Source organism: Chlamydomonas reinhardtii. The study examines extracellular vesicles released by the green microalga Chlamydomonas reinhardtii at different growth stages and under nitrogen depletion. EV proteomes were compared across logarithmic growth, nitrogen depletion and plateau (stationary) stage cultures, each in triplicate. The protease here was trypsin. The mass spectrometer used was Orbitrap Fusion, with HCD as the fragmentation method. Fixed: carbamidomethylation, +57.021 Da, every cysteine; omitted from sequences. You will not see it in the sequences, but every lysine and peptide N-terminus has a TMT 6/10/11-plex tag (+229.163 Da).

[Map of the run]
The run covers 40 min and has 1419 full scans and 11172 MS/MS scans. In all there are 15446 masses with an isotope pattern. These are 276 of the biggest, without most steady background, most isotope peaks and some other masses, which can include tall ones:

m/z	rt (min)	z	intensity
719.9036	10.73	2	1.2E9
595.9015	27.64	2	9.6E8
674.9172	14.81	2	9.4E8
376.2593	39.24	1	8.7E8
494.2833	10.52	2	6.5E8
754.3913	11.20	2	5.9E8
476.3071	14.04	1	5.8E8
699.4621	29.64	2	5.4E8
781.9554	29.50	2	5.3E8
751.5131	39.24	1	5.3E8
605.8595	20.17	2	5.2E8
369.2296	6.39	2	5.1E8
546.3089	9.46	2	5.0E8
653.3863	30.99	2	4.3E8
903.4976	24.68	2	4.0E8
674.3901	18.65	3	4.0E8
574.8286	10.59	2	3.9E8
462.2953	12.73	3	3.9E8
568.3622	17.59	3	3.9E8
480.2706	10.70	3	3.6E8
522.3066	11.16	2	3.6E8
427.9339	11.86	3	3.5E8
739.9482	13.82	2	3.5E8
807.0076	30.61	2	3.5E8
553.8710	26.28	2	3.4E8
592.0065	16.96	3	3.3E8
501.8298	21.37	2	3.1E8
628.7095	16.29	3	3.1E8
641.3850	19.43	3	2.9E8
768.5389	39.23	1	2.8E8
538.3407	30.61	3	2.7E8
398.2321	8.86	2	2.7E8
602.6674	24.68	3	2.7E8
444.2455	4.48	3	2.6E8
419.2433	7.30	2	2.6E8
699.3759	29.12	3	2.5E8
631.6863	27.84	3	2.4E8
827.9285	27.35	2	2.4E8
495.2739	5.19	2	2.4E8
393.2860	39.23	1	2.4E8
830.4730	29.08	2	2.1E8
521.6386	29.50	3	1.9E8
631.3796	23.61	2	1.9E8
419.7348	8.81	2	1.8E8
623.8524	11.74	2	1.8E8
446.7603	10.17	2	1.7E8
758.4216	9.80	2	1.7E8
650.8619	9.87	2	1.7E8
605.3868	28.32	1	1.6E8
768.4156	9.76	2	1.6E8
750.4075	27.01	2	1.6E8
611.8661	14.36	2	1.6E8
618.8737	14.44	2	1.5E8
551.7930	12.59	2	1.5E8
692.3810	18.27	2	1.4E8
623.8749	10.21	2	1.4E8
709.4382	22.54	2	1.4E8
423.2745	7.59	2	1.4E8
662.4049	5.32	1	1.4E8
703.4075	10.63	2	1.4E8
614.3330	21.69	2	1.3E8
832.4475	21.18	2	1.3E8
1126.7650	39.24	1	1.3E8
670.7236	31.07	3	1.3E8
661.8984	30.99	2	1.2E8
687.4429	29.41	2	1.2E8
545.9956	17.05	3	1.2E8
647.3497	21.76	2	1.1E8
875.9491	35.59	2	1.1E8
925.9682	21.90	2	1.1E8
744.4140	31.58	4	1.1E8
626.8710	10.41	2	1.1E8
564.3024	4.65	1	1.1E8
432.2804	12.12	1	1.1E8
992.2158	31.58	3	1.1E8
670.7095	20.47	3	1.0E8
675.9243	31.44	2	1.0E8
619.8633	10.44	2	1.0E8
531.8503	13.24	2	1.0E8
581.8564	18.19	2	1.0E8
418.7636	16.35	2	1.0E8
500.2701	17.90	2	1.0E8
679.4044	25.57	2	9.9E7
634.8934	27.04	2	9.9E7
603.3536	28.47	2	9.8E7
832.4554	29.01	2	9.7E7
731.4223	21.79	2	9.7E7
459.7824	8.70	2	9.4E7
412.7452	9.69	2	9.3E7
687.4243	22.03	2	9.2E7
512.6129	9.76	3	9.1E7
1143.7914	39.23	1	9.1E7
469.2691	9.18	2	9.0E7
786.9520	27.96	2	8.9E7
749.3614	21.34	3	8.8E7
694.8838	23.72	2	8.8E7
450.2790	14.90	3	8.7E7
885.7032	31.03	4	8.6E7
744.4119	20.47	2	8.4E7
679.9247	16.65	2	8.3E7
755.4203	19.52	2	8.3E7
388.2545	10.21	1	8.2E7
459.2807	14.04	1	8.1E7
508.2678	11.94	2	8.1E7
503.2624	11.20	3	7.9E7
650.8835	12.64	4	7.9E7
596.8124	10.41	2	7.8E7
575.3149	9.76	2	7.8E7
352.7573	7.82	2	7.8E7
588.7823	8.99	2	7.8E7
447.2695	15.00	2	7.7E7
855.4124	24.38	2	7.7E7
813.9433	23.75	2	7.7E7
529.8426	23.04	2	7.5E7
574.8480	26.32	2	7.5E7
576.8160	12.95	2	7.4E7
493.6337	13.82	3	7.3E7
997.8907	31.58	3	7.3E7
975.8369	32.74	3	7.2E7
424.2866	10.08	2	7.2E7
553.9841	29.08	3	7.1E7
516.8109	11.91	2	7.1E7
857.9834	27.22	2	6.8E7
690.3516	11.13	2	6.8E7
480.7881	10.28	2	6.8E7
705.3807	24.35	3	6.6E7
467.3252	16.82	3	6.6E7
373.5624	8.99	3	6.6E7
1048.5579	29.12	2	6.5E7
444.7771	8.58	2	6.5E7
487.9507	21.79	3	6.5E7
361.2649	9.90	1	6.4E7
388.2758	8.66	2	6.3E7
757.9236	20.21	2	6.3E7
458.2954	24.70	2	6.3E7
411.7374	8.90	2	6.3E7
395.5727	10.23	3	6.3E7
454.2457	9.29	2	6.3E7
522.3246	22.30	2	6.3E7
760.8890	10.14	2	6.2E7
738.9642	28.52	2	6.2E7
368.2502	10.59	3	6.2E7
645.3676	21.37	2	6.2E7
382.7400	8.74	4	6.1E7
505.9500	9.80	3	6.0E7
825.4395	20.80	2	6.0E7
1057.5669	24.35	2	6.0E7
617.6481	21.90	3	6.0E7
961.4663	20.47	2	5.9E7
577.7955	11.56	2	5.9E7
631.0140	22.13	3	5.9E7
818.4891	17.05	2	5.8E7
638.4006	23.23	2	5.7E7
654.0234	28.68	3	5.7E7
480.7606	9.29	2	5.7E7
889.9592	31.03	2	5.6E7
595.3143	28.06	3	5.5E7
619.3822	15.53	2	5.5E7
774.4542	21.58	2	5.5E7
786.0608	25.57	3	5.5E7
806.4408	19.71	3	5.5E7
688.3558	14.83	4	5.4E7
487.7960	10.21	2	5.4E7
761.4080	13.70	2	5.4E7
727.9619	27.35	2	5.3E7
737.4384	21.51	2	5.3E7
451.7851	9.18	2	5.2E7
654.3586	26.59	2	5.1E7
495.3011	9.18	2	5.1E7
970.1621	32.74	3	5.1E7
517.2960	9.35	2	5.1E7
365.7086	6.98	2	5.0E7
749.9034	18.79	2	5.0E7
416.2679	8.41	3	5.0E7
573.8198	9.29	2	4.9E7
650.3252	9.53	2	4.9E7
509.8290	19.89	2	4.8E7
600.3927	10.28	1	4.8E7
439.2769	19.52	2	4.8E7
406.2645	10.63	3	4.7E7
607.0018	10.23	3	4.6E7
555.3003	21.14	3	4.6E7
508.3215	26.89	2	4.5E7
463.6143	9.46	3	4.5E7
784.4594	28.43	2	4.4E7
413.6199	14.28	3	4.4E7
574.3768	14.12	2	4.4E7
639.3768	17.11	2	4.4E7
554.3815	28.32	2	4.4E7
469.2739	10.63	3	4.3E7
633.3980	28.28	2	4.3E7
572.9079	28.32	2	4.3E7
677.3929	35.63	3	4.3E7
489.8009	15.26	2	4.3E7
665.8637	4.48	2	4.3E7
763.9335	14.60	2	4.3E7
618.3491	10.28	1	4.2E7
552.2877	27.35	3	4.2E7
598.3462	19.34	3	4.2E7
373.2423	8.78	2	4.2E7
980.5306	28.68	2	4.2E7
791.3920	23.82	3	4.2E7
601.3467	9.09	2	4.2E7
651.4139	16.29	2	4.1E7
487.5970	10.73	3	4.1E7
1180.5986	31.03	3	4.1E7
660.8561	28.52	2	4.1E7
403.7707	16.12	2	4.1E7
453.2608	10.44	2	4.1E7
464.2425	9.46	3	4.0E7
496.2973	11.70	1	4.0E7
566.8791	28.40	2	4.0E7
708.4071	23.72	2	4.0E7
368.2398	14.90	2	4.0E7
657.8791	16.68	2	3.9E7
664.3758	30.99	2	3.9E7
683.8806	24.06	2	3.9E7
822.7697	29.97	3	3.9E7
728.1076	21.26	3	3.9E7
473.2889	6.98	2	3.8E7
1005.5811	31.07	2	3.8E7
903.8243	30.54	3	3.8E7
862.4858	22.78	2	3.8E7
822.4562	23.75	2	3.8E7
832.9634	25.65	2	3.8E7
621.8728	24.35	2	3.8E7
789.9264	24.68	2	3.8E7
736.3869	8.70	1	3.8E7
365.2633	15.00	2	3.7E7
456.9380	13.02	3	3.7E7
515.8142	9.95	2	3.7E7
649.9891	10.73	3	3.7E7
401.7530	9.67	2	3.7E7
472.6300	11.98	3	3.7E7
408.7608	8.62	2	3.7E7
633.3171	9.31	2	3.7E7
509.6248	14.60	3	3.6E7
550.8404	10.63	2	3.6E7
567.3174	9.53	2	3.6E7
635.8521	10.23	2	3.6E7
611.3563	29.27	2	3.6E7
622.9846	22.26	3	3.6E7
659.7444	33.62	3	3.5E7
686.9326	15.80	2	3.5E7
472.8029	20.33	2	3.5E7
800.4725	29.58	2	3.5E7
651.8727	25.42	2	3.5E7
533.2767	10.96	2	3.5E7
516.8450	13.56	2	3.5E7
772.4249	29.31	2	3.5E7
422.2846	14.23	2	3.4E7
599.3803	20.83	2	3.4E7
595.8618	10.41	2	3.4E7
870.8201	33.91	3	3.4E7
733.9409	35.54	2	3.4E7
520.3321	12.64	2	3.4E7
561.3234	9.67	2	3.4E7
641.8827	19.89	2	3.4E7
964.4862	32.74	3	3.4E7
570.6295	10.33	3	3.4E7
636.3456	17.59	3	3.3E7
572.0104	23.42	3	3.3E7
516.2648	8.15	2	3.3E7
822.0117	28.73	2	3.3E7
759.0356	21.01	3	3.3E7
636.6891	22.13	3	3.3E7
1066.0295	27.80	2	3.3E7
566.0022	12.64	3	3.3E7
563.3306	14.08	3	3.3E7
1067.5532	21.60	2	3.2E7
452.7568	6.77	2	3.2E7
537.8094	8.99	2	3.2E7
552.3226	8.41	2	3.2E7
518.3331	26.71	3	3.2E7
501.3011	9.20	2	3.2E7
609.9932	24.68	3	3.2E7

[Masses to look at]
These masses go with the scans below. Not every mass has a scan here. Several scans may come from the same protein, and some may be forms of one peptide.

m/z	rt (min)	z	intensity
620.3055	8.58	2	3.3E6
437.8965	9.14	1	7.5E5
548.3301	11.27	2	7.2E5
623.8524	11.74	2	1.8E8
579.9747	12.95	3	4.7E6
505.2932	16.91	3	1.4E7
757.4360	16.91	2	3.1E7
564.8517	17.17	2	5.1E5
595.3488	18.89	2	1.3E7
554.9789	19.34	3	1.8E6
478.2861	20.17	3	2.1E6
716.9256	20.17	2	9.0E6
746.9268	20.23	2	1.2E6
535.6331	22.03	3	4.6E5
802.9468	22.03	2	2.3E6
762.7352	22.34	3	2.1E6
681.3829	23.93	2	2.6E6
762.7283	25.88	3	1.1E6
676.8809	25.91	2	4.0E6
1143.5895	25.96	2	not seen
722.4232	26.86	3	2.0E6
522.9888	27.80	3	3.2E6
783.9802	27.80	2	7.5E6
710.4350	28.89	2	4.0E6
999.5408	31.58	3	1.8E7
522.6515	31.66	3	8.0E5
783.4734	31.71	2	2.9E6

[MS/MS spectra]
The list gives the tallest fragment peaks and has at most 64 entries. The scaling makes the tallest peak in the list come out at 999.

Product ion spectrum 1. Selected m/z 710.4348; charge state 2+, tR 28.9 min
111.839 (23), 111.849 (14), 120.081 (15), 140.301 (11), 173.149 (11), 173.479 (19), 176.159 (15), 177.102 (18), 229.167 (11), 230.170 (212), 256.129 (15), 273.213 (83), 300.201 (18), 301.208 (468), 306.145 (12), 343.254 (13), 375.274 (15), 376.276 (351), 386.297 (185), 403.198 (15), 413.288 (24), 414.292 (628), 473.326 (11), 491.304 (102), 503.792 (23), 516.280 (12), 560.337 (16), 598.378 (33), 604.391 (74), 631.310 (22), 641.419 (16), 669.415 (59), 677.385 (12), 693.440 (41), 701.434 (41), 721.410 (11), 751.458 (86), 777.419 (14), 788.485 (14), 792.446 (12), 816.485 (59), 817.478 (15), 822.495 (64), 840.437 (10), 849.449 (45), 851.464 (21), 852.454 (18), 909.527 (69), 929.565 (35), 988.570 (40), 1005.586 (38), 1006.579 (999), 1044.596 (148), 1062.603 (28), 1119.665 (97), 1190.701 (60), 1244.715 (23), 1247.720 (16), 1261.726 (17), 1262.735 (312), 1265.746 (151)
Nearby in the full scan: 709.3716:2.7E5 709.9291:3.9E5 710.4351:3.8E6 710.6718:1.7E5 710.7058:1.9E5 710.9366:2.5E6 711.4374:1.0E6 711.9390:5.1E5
Assignments: immonium F (120.08), whole tag (230.17), int. PSA (256.13), a1 (273.21), b1 (301.21), int. SAF (306.15), y1 (376.28), a2 (386.30), int. PSAF (403.20), b2 (414.29), y2 (491.30), y7++ (503.79), int. PSAFL (516.28), y8++ (560.34), b4 (598.38), y3 (604.39), int. PSAFLD (631.31), a5 (641.42), b5 (669.42), precursor-H2O++ (701.43), y4 (751.46), a6 (788.49), b6 (816.49), y5 (822.50), y6 (909.53), b7 (929.57), y7-H2O (988.57), y7 (1006.58), b8 (1044.60), y8 (1119.67)
Top hit: AIPSAFLDK - 90% or ALPSAFLDK - 10%
The I/L forms fit the peaks equally well.

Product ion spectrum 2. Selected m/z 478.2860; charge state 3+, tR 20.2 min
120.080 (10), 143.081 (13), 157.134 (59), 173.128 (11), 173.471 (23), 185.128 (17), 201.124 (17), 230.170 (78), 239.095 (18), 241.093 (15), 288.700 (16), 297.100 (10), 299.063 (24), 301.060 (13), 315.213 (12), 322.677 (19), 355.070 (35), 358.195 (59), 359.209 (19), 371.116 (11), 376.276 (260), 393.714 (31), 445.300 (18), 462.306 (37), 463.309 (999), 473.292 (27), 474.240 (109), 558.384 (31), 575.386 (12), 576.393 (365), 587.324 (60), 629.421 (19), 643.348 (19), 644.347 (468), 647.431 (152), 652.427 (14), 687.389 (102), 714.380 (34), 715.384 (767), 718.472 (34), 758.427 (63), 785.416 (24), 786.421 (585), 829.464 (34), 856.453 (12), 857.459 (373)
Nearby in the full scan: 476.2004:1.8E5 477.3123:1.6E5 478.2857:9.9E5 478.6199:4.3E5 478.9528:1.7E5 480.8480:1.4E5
Assignments: int. AA (143.08), int. AL-CO (157.13), int. LS-CO (173.13), int. AL (185.13), int. LS (201.12), whole tag (230.17), y3++ (288.70), y4-H2O++ (315.21), b1 (359.21), y1 (376.28), y2-H2O (445.30), y2 (463.31), b2 (474.24), y3-H2O (558.38), y3 (576.39), b3 (587.32), y4-H2O (629.42), b4 (644.35), y4 (647.43), a5 (687.39), b5 (715.38), y5 (718.47), a6 (758.43), b6 (786.42), a7 (829.46), b7 (857.46)
Top hit: EDLGAAALSK - 99%

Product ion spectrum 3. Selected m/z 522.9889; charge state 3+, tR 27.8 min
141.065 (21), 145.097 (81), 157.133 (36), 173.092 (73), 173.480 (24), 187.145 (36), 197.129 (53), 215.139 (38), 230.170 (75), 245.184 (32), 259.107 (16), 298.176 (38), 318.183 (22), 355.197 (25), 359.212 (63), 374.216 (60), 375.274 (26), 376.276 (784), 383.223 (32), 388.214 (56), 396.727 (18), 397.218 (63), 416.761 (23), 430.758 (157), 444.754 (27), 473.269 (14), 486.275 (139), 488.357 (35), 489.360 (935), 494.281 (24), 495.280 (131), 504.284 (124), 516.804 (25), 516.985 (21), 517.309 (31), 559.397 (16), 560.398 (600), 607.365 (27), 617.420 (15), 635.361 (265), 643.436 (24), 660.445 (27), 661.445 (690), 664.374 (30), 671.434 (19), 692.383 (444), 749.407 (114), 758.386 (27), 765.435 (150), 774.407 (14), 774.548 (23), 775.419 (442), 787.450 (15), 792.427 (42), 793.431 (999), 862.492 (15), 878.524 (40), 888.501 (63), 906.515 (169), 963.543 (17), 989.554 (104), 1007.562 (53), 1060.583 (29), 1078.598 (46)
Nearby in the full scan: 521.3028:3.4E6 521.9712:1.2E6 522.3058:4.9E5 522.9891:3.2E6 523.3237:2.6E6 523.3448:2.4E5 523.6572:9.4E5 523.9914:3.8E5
Assignments: int. TA-CO (145.10), int. TA (173.09), int. TI-CO (187.15), int. TI-H2O (197.13), int. TI (215.14), whole tag (230.17), y2++ (245.18), b1 (359.21), y1 (376.28), y2 (489.36), a2 (494.28), precursor-H2O+++ (516.99), precursor-NH3+++ (517.31), y3 (560.40), a3 (607.37), b3 (635.36), y4-H2O (643.44), y4 (661.45), b4 (692.38), a5 (765.44), b5-H2O (775.42), b5 (793.43), a6 (878.52), b6-H2O (888.50), b6 (906.52), b7-H2O (989.55), b7 (1007.56), b8-H2O (1060.58), b8 (1078.60)
Top hit: EYLGTITAIK - 99%

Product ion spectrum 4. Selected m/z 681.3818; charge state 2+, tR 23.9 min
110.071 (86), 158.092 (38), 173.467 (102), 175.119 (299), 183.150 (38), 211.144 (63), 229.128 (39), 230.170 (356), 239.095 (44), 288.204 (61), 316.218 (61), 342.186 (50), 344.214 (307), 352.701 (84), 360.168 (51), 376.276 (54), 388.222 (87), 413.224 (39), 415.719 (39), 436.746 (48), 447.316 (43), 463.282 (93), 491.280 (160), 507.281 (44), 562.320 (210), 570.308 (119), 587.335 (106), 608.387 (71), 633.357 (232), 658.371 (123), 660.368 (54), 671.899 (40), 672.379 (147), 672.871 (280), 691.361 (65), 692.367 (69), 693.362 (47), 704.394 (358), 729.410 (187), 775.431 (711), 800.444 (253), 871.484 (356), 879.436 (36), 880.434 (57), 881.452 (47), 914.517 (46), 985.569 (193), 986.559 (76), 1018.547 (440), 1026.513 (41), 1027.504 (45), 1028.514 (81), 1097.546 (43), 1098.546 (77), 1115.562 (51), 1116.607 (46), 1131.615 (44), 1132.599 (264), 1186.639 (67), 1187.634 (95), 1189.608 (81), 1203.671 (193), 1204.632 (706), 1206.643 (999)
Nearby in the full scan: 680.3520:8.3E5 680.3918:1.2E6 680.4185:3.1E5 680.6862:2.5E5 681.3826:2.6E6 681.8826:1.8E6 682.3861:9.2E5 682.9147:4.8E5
Assignments: y1-NH3 (158.09), y1 (175.12), int. PL-CO (183.15), int. PL (211.14), y2-NH3 (229.13), whole tag (230.17), a1 (316.22), int. PLM (342.19), b1 (344.21), y3-NH3 (360.17), int. APLM (413.22), a2 (463.28), b2 (491.28), b3 (562.32), y5-NH3 (570.31), y5 (587.34), b4 (633.36), y6 (658.37), precursor-H2O++ (672.38), precursor-NH3++ (672.87), b5 (704.39), y7 (729.41), b6 (775.43), y8 (800.44), y9 (871.48), b8 (985.57), y10 (1018.55), b9 (1116.61)
Top hit: NFAAAAPLMAR - 99%

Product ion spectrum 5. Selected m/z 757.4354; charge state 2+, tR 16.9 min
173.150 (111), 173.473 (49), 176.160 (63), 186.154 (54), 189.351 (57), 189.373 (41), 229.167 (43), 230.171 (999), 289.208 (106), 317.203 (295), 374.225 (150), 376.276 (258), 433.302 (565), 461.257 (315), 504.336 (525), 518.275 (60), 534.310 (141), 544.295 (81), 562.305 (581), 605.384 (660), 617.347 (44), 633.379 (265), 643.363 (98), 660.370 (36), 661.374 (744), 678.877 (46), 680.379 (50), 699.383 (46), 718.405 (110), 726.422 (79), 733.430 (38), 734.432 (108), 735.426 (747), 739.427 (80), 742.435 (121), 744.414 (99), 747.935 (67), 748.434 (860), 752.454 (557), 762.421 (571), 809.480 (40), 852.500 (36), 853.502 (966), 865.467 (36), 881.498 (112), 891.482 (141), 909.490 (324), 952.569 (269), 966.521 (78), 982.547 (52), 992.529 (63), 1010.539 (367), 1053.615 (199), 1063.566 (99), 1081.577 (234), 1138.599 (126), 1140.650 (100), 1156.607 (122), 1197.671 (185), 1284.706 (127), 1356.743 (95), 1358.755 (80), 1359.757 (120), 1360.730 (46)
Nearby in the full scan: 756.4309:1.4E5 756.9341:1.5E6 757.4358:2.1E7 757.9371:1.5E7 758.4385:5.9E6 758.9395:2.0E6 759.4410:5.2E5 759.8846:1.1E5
Assignments: whole tag (230.17), a1 (289.21), b1 (317.20), b2 (374.23), y1 (376.28), y2 (433.30), b3 (461.26), y3 (504.34), a4 (534.31), b4-H2O (544.30), b4 (562.31), y4 (605.38), a5 (633.38), b5-H2O (643.36), b5 (661.37), y5-NH3 (735.43), b6-H2O (744.41), precursor-H2O++ (748.43), y5 (752.45), b6 (762.42), y6 (853.50), a7 (881.50), b7-H2O (891.48), b7 (909.49), y7 (952.57), a8 (982.55), b8-H2O (992.53), b8 (1010.54), y8 (1053.62), b9-H2O (1063.57), b9 (1081.58), b10 (1138.60), y9 (1140.65), y10 (1197.67)
Top hit: SGSTVTFTAGK - 99%

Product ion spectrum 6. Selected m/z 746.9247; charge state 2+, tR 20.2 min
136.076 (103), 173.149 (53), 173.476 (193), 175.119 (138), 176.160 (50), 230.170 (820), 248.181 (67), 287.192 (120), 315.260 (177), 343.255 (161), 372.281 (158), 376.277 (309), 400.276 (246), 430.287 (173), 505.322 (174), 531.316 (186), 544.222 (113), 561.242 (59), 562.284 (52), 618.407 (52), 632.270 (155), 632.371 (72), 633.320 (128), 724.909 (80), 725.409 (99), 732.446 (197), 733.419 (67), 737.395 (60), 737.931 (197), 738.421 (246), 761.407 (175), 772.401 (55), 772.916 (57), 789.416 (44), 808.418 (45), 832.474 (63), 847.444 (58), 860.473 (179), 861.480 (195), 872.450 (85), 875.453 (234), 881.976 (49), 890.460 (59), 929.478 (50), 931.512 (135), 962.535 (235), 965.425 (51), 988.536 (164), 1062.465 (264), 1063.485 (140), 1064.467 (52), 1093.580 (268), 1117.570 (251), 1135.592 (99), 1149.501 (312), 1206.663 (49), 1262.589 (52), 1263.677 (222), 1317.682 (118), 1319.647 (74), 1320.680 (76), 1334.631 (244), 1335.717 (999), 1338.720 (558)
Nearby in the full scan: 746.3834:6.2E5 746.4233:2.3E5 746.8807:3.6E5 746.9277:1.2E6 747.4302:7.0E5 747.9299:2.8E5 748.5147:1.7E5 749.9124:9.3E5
Assignments: whole tag (230.17), b1 (287.19), a2 (372.28), y1 (376.28), b2 (400.28), y2 (505.32), b3 (531.32), y3 (618.41), b4 (632.37), y4 (732.45), precursor-H2O++ (737.93), precursor-NH3++ (738.42), b5 (761.41), y5 (861.48), b6 (875.45), y6 (962.54), b7 (988.54), y7 (1093.58), b8 (1117.57), y8 (1206.66)
Top hit: GIMTENIEK - 99%

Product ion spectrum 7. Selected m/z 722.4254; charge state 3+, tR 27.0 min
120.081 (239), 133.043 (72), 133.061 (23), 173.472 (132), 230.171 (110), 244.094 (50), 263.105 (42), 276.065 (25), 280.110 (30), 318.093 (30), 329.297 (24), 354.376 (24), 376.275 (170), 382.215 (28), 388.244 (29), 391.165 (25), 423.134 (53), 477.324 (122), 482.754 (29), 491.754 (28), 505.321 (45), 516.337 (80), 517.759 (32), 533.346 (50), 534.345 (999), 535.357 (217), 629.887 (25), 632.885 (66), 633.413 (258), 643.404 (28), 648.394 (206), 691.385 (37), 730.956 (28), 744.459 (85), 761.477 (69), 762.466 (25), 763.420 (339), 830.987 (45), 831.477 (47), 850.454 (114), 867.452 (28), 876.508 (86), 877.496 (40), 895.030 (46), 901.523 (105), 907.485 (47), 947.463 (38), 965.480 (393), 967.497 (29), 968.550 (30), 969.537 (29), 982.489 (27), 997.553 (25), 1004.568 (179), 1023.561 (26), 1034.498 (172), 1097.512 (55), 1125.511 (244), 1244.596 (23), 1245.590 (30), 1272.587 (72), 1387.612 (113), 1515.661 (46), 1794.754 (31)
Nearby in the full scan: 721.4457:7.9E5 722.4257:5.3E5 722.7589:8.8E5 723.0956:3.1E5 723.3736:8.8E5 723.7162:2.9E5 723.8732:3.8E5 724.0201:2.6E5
Assignments: immonium F (120.08), immonium C(cam) (133.04), whole tag (230.17), y1 (376.28), y2 (505.32), y7++ (629.89), b7++ (632.89), y4 (691.39), y10-H2O++ (762.47), b11++ (830.99), y12++ (895.03), y6 (901.52), b6 (907.49)
Top hit: FCSVIAKPLADEK - 90%

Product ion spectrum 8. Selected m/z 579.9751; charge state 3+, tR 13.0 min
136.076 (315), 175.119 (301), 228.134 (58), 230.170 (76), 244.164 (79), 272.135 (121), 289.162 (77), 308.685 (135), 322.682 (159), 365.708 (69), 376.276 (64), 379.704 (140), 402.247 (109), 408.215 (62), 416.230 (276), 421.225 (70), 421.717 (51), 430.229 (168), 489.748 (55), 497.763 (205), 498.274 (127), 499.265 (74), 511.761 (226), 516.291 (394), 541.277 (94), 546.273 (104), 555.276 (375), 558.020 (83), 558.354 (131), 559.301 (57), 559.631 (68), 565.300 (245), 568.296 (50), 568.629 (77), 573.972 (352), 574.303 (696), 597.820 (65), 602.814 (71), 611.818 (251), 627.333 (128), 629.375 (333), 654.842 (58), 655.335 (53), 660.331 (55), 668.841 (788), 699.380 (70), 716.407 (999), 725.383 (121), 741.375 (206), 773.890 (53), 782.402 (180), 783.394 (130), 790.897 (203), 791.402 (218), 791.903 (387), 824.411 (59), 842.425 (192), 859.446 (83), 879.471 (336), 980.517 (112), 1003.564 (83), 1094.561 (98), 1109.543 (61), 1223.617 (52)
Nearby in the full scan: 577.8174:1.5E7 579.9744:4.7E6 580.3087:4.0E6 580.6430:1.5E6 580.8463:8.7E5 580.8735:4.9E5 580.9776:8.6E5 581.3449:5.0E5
Assignments: immonium Y (136.08), y1 (175.12), int. LN (228.13), whole tag (230.17), y2-NH3 (272.14), y2 (289.16), b3++ (322.68), b4++ (379.70), y3 (402.25), b5-H2O++ (421.23), b5-NH3++ (421.72), b5++ (430.23), y4-NH3 (499.27), b6++ (511.76), y4 (516.29), b7-H2O++ (546.27), b7++ (555.28), precursor-H2O+++ (573.97), precursor-NH3+++ (574.30), b8-H2O++ (602.81), b8++ (611.82), b3-NH3 (627.33), y5 (629.38), b9-NH3++ (660.33), b9++ (668.84), y6-NH3 (699.38), y6 (716.41), b10++ (725.38), b4-NH3 (741.38), b11-NH3++ (773.89), b11++ (782.40), b5-NH3 (842.43), b5 (859.45), y7 (879.47), y8 (980.52), y9 (1094.56), b7 (1109.54)
Top hit: REENTYSLNINR - 99%

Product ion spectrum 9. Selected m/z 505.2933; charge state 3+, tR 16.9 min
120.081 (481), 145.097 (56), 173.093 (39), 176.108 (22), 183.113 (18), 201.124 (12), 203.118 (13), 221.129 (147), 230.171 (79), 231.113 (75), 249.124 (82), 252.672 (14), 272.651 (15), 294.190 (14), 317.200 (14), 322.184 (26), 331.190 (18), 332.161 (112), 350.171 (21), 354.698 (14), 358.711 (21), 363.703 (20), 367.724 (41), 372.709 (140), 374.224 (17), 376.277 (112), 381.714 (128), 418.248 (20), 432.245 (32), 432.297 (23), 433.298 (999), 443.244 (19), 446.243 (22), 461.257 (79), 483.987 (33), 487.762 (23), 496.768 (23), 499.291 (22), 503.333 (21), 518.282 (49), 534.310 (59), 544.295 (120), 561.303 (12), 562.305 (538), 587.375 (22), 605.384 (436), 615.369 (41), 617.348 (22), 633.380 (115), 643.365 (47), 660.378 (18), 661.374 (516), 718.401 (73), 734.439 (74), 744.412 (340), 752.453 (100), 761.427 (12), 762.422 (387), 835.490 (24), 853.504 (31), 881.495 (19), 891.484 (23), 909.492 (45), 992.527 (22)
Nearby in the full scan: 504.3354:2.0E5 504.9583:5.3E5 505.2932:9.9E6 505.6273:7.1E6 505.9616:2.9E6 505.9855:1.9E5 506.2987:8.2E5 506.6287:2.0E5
Same neutral mass as scan 5, in a different charge state and at about the same time. Shared peaks include scan 5's b5, b6, b7, y1, y2, y4, y5 and y6.
Assignments: immonium F (120.08), int. TA-CO (145.10), int. TA (173.09), int. TV-H2O (183.11), int. TV (201.12), int. TF-CO (221.13), whole tag (230.17), int. TF-H2O (231.11), int. TF (249.12), y3++ (252.67), y4-H2O++ (294.19), b1 (317.20), int. TFT-H2O (332.16), int. TFT (350.17), y5-H2O++ (367.72), b2 (374.22), y1 (376.28), y6-H2O++ (418.25), y2 (433.30), b3-H2O (443.24), b3 (461.26), precursor-H2O+++ (499.29), a4 (534.31), b4-H2O (544.30), b4 (562.31), y4-H2O (587.38), y4 (605.38), a5 (633.38), b5-H2O (643.37), b5 (661.37), y5-H2O (734.44), b6-H2O (744.41), y5 (752.45), b6 (762.42), y6-H2O (835.49), y6 (853.50), a7 (881.50), b7-H2O (891.48), b7 (909.49), b8-H2O (992.53)
Top hit: SGSTVTFTAGK - 99%

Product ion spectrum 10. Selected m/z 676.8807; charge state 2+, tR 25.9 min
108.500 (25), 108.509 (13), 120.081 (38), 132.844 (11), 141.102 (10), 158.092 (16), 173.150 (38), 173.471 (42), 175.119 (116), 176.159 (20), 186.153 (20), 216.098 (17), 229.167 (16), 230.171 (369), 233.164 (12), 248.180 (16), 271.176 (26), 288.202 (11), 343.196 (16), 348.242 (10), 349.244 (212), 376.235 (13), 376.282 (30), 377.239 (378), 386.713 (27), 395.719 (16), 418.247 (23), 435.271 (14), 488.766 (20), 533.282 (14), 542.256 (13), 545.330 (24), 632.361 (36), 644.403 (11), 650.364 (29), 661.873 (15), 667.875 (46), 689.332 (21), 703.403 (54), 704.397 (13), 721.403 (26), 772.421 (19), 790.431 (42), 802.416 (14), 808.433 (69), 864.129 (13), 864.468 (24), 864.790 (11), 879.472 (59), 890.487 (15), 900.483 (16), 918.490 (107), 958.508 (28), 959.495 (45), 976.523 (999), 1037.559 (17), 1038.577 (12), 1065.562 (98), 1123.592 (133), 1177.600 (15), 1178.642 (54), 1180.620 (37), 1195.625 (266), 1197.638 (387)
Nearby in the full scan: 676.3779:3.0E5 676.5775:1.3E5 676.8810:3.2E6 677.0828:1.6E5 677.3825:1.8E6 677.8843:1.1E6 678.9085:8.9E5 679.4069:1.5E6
Assignments: immonium F (120.08), y1-NH3 (158.09), y1 (175.12), int. SQ (216.10), whole tag (230.17), y2-NH3 (271.18), y2 (288.20), a1 (349.24), b1 (377.24), y7-H2O++ (395.72), y3-NH3 (418.25), y3 (435.27), y9++ (488.77), int. PASASQ (542.26), b3 (545.33), b4 (632.36), y5 (650.36), precursor-H2O++ (667.88), b5 (703.40), y6 (721.40), b6-H2O (772.42), b6 (790.43), y7 (808.43), y8 (879.47), b7-H2O (900.48), b7 (918.49), y9-H2O (958.51), y9-NH3 (959.50), y9 (976.52), a8 (1037.56), b8 (1065.56), b9 (1178.64)
Top hit: FPASASQFIR - 99%

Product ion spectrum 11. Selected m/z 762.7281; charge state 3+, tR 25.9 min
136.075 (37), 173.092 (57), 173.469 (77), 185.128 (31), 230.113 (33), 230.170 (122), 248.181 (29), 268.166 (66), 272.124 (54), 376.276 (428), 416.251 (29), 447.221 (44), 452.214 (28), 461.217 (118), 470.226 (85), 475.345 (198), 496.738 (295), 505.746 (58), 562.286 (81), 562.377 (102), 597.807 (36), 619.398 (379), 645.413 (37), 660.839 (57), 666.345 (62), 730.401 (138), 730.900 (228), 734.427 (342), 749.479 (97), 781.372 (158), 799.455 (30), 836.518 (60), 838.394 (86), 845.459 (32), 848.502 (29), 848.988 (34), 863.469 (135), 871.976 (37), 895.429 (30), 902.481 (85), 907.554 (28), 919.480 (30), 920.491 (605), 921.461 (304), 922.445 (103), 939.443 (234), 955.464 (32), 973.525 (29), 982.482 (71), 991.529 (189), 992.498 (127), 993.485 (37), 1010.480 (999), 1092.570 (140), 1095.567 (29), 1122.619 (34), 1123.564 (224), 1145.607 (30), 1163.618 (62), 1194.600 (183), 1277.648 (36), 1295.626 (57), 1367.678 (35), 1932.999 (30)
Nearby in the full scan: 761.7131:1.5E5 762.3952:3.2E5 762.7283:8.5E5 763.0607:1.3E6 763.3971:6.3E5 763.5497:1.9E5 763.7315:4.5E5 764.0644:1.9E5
Assignments: immonium Y (136.08), int. TA (173.09), int. AL (185.13), int. GTA (230.11), whole tag (230.17), y1 (376.28), b1 (416.25), y2 (475.35), y3 (562.38), y4 (619.40), b3 (666.35), y5 (734.43), b4 (781.37), b5 (838.39), y6-H2O (845.46), y6 (863.47), y7-H2O (902.48), y7 (920.49), b6 (939.44), y8-H2O (973.53), a7 (982.48), y8 (991.53), b7 (1010.48), y9 (1092.57), a8 (1095.57), b8 (1123.56), y10-H2O (1145.61), y10 (1163.62), b9 (1194.60), b10-H2O (1277.65)
Top hit: WSYDGTALATAGEDGSVK - 99%

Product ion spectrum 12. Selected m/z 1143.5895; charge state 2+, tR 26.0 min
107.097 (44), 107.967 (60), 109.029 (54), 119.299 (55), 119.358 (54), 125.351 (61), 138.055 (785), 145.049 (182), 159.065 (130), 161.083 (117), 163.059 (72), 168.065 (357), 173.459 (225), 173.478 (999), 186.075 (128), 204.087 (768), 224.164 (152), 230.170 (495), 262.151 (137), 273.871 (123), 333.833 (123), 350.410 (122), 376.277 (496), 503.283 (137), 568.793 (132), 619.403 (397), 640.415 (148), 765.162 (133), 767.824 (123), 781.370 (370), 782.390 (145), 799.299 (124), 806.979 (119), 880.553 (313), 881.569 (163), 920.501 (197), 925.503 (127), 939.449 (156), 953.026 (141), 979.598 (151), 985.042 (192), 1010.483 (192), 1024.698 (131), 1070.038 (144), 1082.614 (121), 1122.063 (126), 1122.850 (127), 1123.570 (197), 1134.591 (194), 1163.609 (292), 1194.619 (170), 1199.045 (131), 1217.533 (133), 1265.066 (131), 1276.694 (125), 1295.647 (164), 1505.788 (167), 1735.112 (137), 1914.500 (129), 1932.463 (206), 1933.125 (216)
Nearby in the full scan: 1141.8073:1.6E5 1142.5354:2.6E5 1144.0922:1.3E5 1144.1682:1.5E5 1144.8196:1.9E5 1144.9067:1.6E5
The same neutral mass as scan 11, at another charge and at about the same time. Recurring here: scan 11's b6, b7, b8, b9, y1, y4, y7 and y10.
Assignments: whole tag (230.17), y1 (376.28), b2 (503.28), y4 (619.40), b4 (781.37), y7 (920.50), b6 (939.45), b7 (1010.48), b8 (1123.57), precursor-H2O++ (1134.59), y10 (1163.61), b9 (1194.62), y11 (1276.69), b10 (1295.65), y14 (1505.79)
Top hit: WSYDGTALATAGEDGSVK - 99%

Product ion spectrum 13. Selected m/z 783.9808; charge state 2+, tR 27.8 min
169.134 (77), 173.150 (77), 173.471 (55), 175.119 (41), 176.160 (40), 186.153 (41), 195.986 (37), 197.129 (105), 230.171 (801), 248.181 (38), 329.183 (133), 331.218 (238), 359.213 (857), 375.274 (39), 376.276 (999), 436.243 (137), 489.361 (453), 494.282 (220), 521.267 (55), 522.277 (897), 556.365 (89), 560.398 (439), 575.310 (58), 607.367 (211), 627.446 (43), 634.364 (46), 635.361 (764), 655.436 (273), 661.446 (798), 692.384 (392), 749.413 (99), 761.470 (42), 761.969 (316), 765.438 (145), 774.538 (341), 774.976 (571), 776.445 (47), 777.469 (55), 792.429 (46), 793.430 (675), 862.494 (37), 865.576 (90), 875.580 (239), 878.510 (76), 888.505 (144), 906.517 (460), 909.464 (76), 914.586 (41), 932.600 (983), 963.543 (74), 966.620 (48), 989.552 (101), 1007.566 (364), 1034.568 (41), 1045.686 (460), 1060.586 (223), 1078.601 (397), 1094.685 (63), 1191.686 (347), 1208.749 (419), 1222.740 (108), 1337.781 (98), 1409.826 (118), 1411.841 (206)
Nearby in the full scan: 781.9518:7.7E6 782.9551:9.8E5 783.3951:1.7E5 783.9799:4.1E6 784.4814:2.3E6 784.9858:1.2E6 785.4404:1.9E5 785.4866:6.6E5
Same neutral mass as scan 3, at another charge and at about the same time. The peaks in common include scan 3's b5, b6, b7, b8, y1, y2, y3 and y4.
Assignments: whole tag (230.17), a1 (331.22), b1 (359.21), y1 (376.28), y2 (489.36), a2 (494.28), b2 (522.28), y3 (560.40), a3 (607.37), b3 (635.36), y4 (661.45), b4 (692.38), a5 (765.44), y5 (774.54), precursor-H2O++ (774.98), b5 (793.43), y6 (875.58), b6-H2O (888.51), b6 (906.52), y7-H2O (914.59), y7 (932.60), b7-H2O (989.55), b7 (1007.57), y8 (1045.69), b8-H2O (1060.59), b8 (1078.60), b9 (1191.69), y9 (1208.75)
Top hit: EYLGTITAIK - 99%

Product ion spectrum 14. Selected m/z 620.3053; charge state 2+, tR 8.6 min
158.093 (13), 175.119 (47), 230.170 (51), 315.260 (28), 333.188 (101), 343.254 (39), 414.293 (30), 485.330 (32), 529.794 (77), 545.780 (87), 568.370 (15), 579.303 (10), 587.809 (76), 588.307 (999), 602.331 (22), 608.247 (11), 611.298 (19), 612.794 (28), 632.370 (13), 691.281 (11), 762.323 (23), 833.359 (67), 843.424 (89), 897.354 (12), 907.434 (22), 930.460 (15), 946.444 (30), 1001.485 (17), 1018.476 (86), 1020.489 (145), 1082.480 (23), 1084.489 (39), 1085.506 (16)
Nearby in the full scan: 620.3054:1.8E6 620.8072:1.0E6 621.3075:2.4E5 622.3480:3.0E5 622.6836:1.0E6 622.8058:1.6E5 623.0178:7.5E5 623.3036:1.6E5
Assignments: y1-NH3 (158.09), y1 (175.12), whole tag (230.17), a1 (315.26), y3 (333.19), b1 (343.25), b2 (414.29), b3 (485.33), b4-CH4SO (568.37), precursor-CH4SO++ (588.31), y5 (608.25), precursor-H2O++ (611.30), b4 (632.37), y6-CH4SO (691.28), y7-CH4SO (762.32), y8-CH4SO (833.36), b6-CH4SO (843.42), y8 (897.35), b6 (907.43), b7-CH4SO (930.46)
Top hit: LAAM[Oxidation]CDSAR - 99%

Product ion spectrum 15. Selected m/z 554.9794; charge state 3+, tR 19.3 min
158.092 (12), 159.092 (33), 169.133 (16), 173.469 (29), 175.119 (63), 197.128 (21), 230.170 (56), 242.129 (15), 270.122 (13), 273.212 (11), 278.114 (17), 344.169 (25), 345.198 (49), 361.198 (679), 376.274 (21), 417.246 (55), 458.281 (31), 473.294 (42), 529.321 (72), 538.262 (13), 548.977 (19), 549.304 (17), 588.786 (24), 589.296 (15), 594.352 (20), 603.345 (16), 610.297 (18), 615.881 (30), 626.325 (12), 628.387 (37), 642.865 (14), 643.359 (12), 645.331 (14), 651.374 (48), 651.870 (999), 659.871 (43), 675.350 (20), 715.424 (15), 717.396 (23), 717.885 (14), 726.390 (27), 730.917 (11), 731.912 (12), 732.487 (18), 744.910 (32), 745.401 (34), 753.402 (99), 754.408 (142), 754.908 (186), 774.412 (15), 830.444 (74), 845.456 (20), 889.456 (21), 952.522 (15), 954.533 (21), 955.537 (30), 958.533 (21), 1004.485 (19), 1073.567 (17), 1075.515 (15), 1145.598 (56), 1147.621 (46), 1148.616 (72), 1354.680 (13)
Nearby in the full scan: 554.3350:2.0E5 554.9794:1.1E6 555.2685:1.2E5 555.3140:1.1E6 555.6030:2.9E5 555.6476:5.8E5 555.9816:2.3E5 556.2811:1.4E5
Assignments: y1-NH3 (158.09), immonium W (159.09), y1 (175.12), whole tag (230.17), y2-NH3 (344.17), b1 (345.20), y2 (361.20), y4++ (417.25), b2 (458.28), int. DK (473.29), b3 (529.32), precursor-H2O+++ (548.98), precursor-NH3+++ (549.30), b7++ (594.35), b4 (628.39), b8-H2O++ (642.87), b8-NH3++ (643.36), b8++ (651.87), y9++ (659.87), int. SDKD (675.35), b5 (715.42), b9++ (744.91), b6 (830.44)
Top hit: DLAVSDKDWR - 99%

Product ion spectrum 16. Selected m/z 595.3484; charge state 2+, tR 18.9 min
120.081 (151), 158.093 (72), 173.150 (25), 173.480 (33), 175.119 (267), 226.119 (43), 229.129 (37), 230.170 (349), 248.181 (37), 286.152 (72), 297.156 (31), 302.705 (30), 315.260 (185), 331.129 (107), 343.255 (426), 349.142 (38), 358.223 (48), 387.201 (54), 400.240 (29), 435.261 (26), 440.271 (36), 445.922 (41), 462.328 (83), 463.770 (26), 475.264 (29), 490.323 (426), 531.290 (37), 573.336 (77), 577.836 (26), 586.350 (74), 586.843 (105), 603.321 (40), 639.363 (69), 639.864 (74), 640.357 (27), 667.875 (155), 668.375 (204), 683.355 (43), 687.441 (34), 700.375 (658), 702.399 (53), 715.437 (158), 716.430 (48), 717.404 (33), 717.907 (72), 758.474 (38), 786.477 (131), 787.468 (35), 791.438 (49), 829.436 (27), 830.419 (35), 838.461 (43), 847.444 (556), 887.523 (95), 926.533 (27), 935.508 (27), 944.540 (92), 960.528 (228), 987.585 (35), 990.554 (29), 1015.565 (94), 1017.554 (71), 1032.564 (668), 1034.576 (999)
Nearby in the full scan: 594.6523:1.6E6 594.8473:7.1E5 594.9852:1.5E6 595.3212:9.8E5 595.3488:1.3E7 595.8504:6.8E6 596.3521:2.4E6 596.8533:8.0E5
Assignments: immonium F (120.08), y1-NH3 (158.09), y1 (175.12), int. PQ (226.12), y2-NH3 (229.13), whole tag (230.17), y3-NH3 (286.15), int. PQA (297.16), a1 (315.26), b1 (343.26), y4-NH3 (387.20), a2 (462.33), y5 (475.26), b2 (490.32), precursor-H2O++ (586.35), y6 (603.32), y7-NH3 (683.36), a4 (687.44), y7 (700.38), b4 (715.44), a5 (758.47), b5 (786.48), y8-H2O (829.44), y8-NH3 (830.42), y8 (847.44), b6 (887.52), b7-H2O (926.53), b7 (944.54)
Top hit: LFPQATGAR - 99%

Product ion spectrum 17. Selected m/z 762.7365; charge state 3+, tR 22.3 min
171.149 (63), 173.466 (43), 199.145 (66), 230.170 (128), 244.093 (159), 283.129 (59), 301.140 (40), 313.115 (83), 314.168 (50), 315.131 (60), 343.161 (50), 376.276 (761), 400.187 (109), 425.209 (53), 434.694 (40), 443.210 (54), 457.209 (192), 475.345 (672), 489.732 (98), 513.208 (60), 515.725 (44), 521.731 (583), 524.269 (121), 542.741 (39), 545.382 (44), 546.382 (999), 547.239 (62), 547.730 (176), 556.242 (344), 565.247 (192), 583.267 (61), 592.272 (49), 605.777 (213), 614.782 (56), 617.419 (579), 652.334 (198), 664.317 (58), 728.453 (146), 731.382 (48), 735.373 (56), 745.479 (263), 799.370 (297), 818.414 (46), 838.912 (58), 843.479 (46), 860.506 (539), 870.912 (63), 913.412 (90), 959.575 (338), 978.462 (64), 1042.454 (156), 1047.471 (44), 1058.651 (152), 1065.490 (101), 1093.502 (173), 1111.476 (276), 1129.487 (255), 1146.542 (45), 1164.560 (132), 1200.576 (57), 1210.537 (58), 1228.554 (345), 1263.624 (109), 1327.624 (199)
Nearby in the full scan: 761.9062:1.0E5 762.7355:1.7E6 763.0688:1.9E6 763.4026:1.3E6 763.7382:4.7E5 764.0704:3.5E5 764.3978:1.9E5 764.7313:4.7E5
Assignments: int. VV-CO (171.15), int. VV (199.15), whole tag (230.17), int. NE (244.09), int. DQA (315.13), int. VDQ (343.16), y1 (376.28), y2 (475.35), b2 (524.27), y3 (546.38), y4 (617.42), b3 (652.33), y5-NH3 (728.45), b4-CH4SO (735.37), y5 (745.48), b4 (799.37), y6-NH3 (843.48), y6 (860.51), b5 (913.41), y7 (959.58), b6-CH4SO (978.46), b6 (1042.45), y8 (1058.65), b7-CH4SO (1065.49), b7-H2O (1111.48), b7 (1129.49), b8-CH4SO (1164.56), b8-H2O (1210.54), b8 (1228.55), b9-CH4SO (1263.62), b9 (1327.62)
Top hit: FM[Oxidation]QM[Oxidation]NESVVVDQAAVK - 99%

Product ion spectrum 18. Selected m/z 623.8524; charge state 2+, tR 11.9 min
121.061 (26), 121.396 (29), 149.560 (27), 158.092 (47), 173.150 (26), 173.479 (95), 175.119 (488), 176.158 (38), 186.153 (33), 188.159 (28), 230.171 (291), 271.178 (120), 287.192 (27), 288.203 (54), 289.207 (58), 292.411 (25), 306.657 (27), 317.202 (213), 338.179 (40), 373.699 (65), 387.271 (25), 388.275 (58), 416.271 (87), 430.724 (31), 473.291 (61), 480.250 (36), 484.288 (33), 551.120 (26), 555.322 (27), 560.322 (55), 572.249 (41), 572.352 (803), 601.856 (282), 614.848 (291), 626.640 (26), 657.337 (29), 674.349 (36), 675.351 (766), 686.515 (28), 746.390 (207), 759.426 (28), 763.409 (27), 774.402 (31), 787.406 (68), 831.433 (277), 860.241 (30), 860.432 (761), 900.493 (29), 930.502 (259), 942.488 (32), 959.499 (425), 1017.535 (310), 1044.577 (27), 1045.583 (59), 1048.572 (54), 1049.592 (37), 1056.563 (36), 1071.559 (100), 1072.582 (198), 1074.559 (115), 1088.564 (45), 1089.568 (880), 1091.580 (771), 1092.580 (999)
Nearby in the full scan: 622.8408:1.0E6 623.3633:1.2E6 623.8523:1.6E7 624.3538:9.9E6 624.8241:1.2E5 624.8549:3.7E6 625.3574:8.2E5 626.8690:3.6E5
Assignments: y1-NH3 (158.09), y1 (175.12), whole tag (230.17), y2-NH3 (271.18), y2 (288.20), a1 (289.21), b1 (317.20), y3 (387.27), a2 (388.28), b2 (416.27), b3 (473.29), y4-NH3 (484.29), y5-NH3 (555.32), b4 (560.32), y5 (572.35), precursor-H2O++ (614.85), b5-H2O (657.34), b5 (675.35), b6 (746.39), y7 (774.40), y8 (831.43), b7 (860.43), y9 (930.50), b8 (959.50), b9 (1072.58)
Top hit: SVGSDANVIR - 99%

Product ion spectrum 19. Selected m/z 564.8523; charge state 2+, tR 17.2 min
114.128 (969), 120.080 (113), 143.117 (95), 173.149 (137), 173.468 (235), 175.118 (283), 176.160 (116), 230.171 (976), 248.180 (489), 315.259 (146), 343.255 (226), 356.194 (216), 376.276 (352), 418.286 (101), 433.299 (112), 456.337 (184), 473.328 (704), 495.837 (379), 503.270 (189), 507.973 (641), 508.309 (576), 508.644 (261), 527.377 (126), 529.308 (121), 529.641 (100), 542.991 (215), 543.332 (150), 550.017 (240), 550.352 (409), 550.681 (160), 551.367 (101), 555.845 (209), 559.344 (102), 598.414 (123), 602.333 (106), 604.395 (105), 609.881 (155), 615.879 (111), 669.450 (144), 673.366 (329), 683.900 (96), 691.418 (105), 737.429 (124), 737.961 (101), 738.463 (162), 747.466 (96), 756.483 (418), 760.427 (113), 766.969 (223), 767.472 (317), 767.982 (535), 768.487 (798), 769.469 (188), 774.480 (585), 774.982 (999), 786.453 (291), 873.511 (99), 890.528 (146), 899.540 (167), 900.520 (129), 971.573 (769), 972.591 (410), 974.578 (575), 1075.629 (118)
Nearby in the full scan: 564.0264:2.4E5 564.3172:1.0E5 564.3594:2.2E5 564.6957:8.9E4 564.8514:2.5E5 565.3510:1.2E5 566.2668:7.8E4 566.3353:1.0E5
Assignments: y1 (175.12), whole tag (230.17), a1 (315.26), b1 (343.26), y3-NH3 (356.19), b2 (456.34), b3 (527.38), precursor-H2O++ (555.85), b4 (598.41), y6 (602.33), b5 (669.45), y7 (673.37), b6 (756.48), y8 (786.45)
Top hit: LLAAASPTR - 90%

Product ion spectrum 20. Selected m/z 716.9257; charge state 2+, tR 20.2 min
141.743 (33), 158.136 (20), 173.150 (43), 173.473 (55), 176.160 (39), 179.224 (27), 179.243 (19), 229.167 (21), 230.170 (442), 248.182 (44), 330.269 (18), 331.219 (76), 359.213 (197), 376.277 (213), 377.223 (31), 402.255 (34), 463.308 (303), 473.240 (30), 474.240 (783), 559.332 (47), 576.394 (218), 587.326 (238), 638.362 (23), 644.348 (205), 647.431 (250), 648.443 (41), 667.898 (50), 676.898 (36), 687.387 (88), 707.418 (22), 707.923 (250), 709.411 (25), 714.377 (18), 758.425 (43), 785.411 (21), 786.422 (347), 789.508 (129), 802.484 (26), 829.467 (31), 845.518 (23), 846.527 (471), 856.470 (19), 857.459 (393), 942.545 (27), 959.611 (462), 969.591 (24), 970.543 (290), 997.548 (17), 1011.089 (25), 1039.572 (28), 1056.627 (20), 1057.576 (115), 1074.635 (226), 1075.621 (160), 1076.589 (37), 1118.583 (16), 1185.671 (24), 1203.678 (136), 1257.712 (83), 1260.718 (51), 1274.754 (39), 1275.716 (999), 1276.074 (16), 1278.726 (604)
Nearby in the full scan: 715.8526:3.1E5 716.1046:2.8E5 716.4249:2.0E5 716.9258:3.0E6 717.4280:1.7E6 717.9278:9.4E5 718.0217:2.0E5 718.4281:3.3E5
Same neutral mass as scan 2, at another charge and at about the same time. Shared peaks include that scan's b3, b4, b6, b7, y1, y2, y3 and y4.
Assignments: whole tag (230.17), a1 (331.22), b1 (359.21), y1 (376.28), y2 (463.31), b2 (474.24), a3 (559.33), y3 (576.39), b3 (587.33), b4 (644.35), y4 (647.43), precursor-H2O++ (707.92), a6 (758.43), b6 (786.42), y6 (789.51), a7 (829.47), y7 (846.53), b7 (857.46), a8 (942.55), y8 (959.61), b8 (970.54), b9-H2O (1039.57), y9-H2O (1056.63), b9 (1057.58), y9 (1074.64)
Top hit: EDLGAAALSK - 99%

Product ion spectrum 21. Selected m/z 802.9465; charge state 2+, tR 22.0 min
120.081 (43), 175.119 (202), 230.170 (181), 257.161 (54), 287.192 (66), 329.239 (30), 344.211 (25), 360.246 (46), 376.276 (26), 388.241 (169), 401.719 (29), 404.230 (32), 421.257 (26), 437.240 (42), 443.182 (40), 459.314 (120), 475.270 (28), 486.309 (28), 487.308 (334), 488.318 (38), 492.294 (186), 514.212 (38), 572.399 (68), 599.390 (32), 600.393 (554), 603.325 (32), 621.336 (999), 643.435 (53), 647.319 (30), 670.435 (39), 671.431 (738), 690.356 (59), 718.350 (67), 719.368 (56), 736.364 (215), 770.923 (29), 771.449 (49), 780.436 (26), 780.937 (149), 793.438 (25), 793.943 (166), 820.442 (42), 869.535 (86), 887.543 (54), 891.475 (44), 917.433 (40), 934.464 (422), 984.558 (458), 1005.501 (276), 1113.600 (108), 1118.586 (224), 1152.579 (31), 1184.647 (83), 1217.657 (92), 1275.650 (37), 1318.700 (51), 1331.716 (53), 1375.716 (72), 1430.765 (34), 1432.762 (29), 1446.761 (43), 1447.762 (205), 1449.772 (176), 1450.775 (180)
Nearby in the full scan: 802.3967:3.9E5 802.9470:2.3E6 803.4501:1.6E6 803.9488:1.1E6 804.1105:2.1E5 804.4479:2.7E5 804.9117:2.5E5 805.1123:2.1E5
Assignments: immonium F (120.08), y1 (175.12), whole tag (230.17), y2-NH3 (257.16), b1 (287.19), a2 (360.25), b2 (388.24), y3-NH3 (404.23), y3 (421.26), a3 (459.31), y4-NH3 (475.27), b3 (487.31), y4 (492.29), int. PTN[Deamidated]EA (514.21), a4 (572.40), b4 (600.39), y5-H2O (603.33), y5 (621.34), a5 (643.44), b5 (671.43), y6-H2O (718.35), y6 (736.36), precursor-H2O++ (793.94), b7 (869.54), y8-NH3 (917.43), y8 (934.46), b8 (984.56), y9 (1005.50), b9 (1113.60), y10 (1118.59), b10 (1184.65), y11 (1217.66), y12 (1318.70), b11 (1331.72), b12 (1430.77)
Top hit: GTVLAPTN[Deamidated]EAFVR - 99%

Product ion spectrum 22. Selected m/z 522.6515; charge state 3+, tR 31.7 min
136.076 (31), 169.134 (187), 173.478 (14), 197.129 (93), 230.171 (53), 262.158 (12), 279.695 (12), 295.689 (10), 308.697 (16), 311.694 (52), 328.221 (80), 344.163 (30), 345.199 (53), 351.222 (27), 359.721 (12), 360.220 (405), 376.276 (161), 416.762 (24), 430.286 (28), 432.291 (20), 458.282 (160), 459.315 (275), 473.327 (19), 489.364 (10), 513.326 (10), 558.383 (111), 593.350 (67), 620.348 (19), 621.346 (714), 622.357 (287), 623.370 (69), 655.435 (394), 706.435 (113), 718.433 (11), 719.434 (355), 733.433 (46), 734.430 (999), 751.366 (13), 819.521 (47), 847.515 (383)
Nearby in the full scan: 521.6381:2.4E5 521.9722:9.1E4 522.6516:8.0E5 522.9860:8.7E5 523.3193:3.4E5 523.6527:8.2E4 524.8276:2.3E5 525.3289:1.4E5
Assignments: immonium Y (136.08), int. PV-CO (169.13), int. PV (197.13), whole tag (230.17), y2++ (262.16), y3-CH4SO++ (279.70), y3++ (311.69), y4-CH4SO++ (328.22), int. PVM[Oxidation] (344.16), b1 (345.20), y4++ (360.22), y1 (376.28), y5++ (416.76), a2 (430.29), b2 (458.28), y2-CH4SO (459.32), y3-CH4SO (558.38), a3 (593.35), b3 (621.35), y4-CH4SO (655.44), a4 (706.44), y4 (719.43), b4 (734.43), a5 (819.52), b5 (847.52)
Top hit: DLYLLPVM[Oxidation]K - 99%

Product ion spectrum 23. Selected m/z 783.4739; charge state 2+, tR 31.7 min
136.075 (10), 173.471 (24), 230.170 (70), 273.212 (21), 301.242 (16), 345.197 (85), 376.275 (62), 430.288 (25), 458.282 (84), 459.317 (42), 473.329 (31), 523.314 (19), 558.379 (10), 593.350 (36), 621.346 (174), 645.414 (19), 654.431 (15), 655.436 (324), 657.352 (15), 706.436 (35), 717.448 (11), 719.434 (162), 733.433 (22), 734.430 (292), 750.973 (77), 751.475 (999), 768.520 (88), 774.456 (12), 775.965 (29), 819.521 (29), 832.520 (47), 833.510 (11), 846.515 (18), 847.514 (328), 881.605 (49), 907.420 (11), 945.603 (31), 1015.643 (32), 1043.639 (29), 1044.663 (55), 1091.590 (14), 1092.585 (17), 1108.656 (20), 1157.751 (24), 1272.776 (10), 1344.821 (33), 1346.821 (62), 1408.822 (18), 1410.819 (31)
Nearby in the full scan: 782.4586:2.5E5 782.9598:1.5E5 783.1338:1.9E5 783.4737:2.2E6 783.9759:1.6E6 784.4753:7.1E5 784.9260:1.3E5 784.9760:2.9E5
Same neutral mass as scan 22, in a different charge state and at about the same time. The peaks in common include that scan's b1, b2, b3, b4, b5, y1 and y4.
Assignments: immonium Y (136.08), whole tag (230.17), b1 (345.20), y1 (376.28), a2 (430.29), b2 (458.28), y2-CH4SO (459.32), y2 (523.31), y3-CH4SO (558.38), a3 (593.35), b3 (621.35), y4-CH4SO (655.44), a4 (706.44), y4 (719.43), b4 (734.43), precursor-CH4SO++ (751.48), y5-CH4SO (768.52), a5 (819.52), y5 (832.52), b5 (847.51), y6-CH4SO (881.61), y6 (945.60), a7 (1015.64), b7 (1043.64), y7-CH4SO (1044.66), y7 (1108.66), y8-CH4SO (1157.75)
Top hit: DLYLLPVM[Oxidation]K - 99%

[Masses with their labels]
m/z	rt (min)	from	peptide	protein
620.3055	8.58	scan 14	LAAM[Oxidation]CDSAR	Intraflagellar transport protein 80 (A5Z0S9)
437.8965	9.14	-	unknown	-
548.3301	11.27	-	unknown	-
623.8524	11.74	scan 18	SVGSDANVIR	FAS1 domain-containing protein (A8JDR9)
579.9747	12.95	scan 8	REENTYSLNINR	IFT144
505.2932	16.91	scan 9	SGSTVTFTAGK	FAS1 domain-containing protein (A8JDR9)
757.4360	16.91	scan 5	SGSTVTFTAGK	FAS1 domain-containing protein (A8JDR9)
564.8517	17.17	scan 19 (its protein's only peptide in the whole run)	LLAAASPTR	Uncharacterized protein (A8J9U6) (rests on one peptide)
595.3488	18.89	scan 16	LFPQATGAR	IFT144
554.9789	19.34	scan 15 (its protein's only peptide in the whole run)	DLAVSDKDWR	UDP-glucose 4-epimerase (A8J9S9) (rests on one peptide)
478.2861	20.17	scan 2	EDLGAAALSK	H/ACA ribonucleoprotein complex subunit 2 (A8JB67)
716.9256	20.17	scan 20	EDLGAAALSK	H/ACA ribonucleoprotein complex subunit 2 (A8JB67)
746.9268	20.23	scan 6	GIMTENIEK	Uncharacterized protein (A8IT48)
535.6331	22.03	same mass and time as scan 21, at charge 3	GTVLAPTN[Deamidated]EAFVR	FAS1 domain-containing protein (A8JDR9)
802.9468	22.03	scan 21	GTVLAPTN[Deamidated]EAFVR	FAS1 domain-containing protein (A8JDR9)
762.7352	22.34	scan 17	FM[Oxidation]QM[Oxidation]NESVVVDQAAVK	Intraflagellar transport protein 80 (A5Z0S9)
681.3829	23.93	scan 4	NFAAAAPLMAR	IFT144
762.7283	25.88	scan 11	WSYDGTALATAGEDGSVK	Intraflagellar transport protein 80 (A5Z0S9)
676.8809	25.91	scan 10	FPASASQFIR	IFT144
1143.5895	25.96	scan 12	WSYDGTALATAGEDGSVK	Intraflagellar transport protein 80 (A5Z0S9)
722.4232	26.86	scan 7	FCSVIAKPLADEK	H/ACA ribonucleoprotein complex subunit 2 (A8JB67)
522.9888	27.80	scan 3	EYLGTITAIK	IFT144
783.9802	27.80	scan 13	EYLGTITAIK	IFT144
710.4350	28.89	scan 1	AIPSAFLDK	Uncharacterized protein (A8IT48)
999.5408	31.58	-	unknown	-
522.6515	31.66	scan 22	DLYLLPVM[Oxidation]K	Intraflagellar transport protein 80 (A5Z0S9)
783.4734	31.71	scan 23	DLYLLPVM[Oxidation]K	Intraflagellar transport protein 80 (A5Z0S9)

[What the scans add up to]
- Scans 1 and 6: 2 peptides of Uncharacterized protein (CHLRE_04g224750v5, A8IT48). These scans cover residues 73-81 and 139-147 of its 218 residues.
- Scans 2, 7 and 20: 2 peptides of H/ACA ribonucleoprotein complex subunit 2 (CHLRE_16g690500v5, A8JB67). These scans cover residues 27-39 and 109-118 of its 162 residues.
- Scans 3, 4, 8, 10, 13 and 16: 5 peptides of Intraflagellar transport protein 144 (IFT144, A9XPA7). These scans cover residues 209-220, 438-447, 533-541, 899-909 and 1312-1321 of its 1367 residues.
- Scans 5, 9, 18 and 21: 3 peptides of FAS1 domain-containing protein (CHLRE_12g492600v5, A8JDR9). These scans cover residues 141-150, 358-370 and 427-437 of its 521 residues.
- Scans 11, 12, 14, 17, 22 and 23: 4 peptides of Intraflagellar transport protein 80 (CHLRE_03g204150v5, A5Z0S9). These scans cover residues 112-129, 486-494, 500-508 and 730-745 of its 765 residues.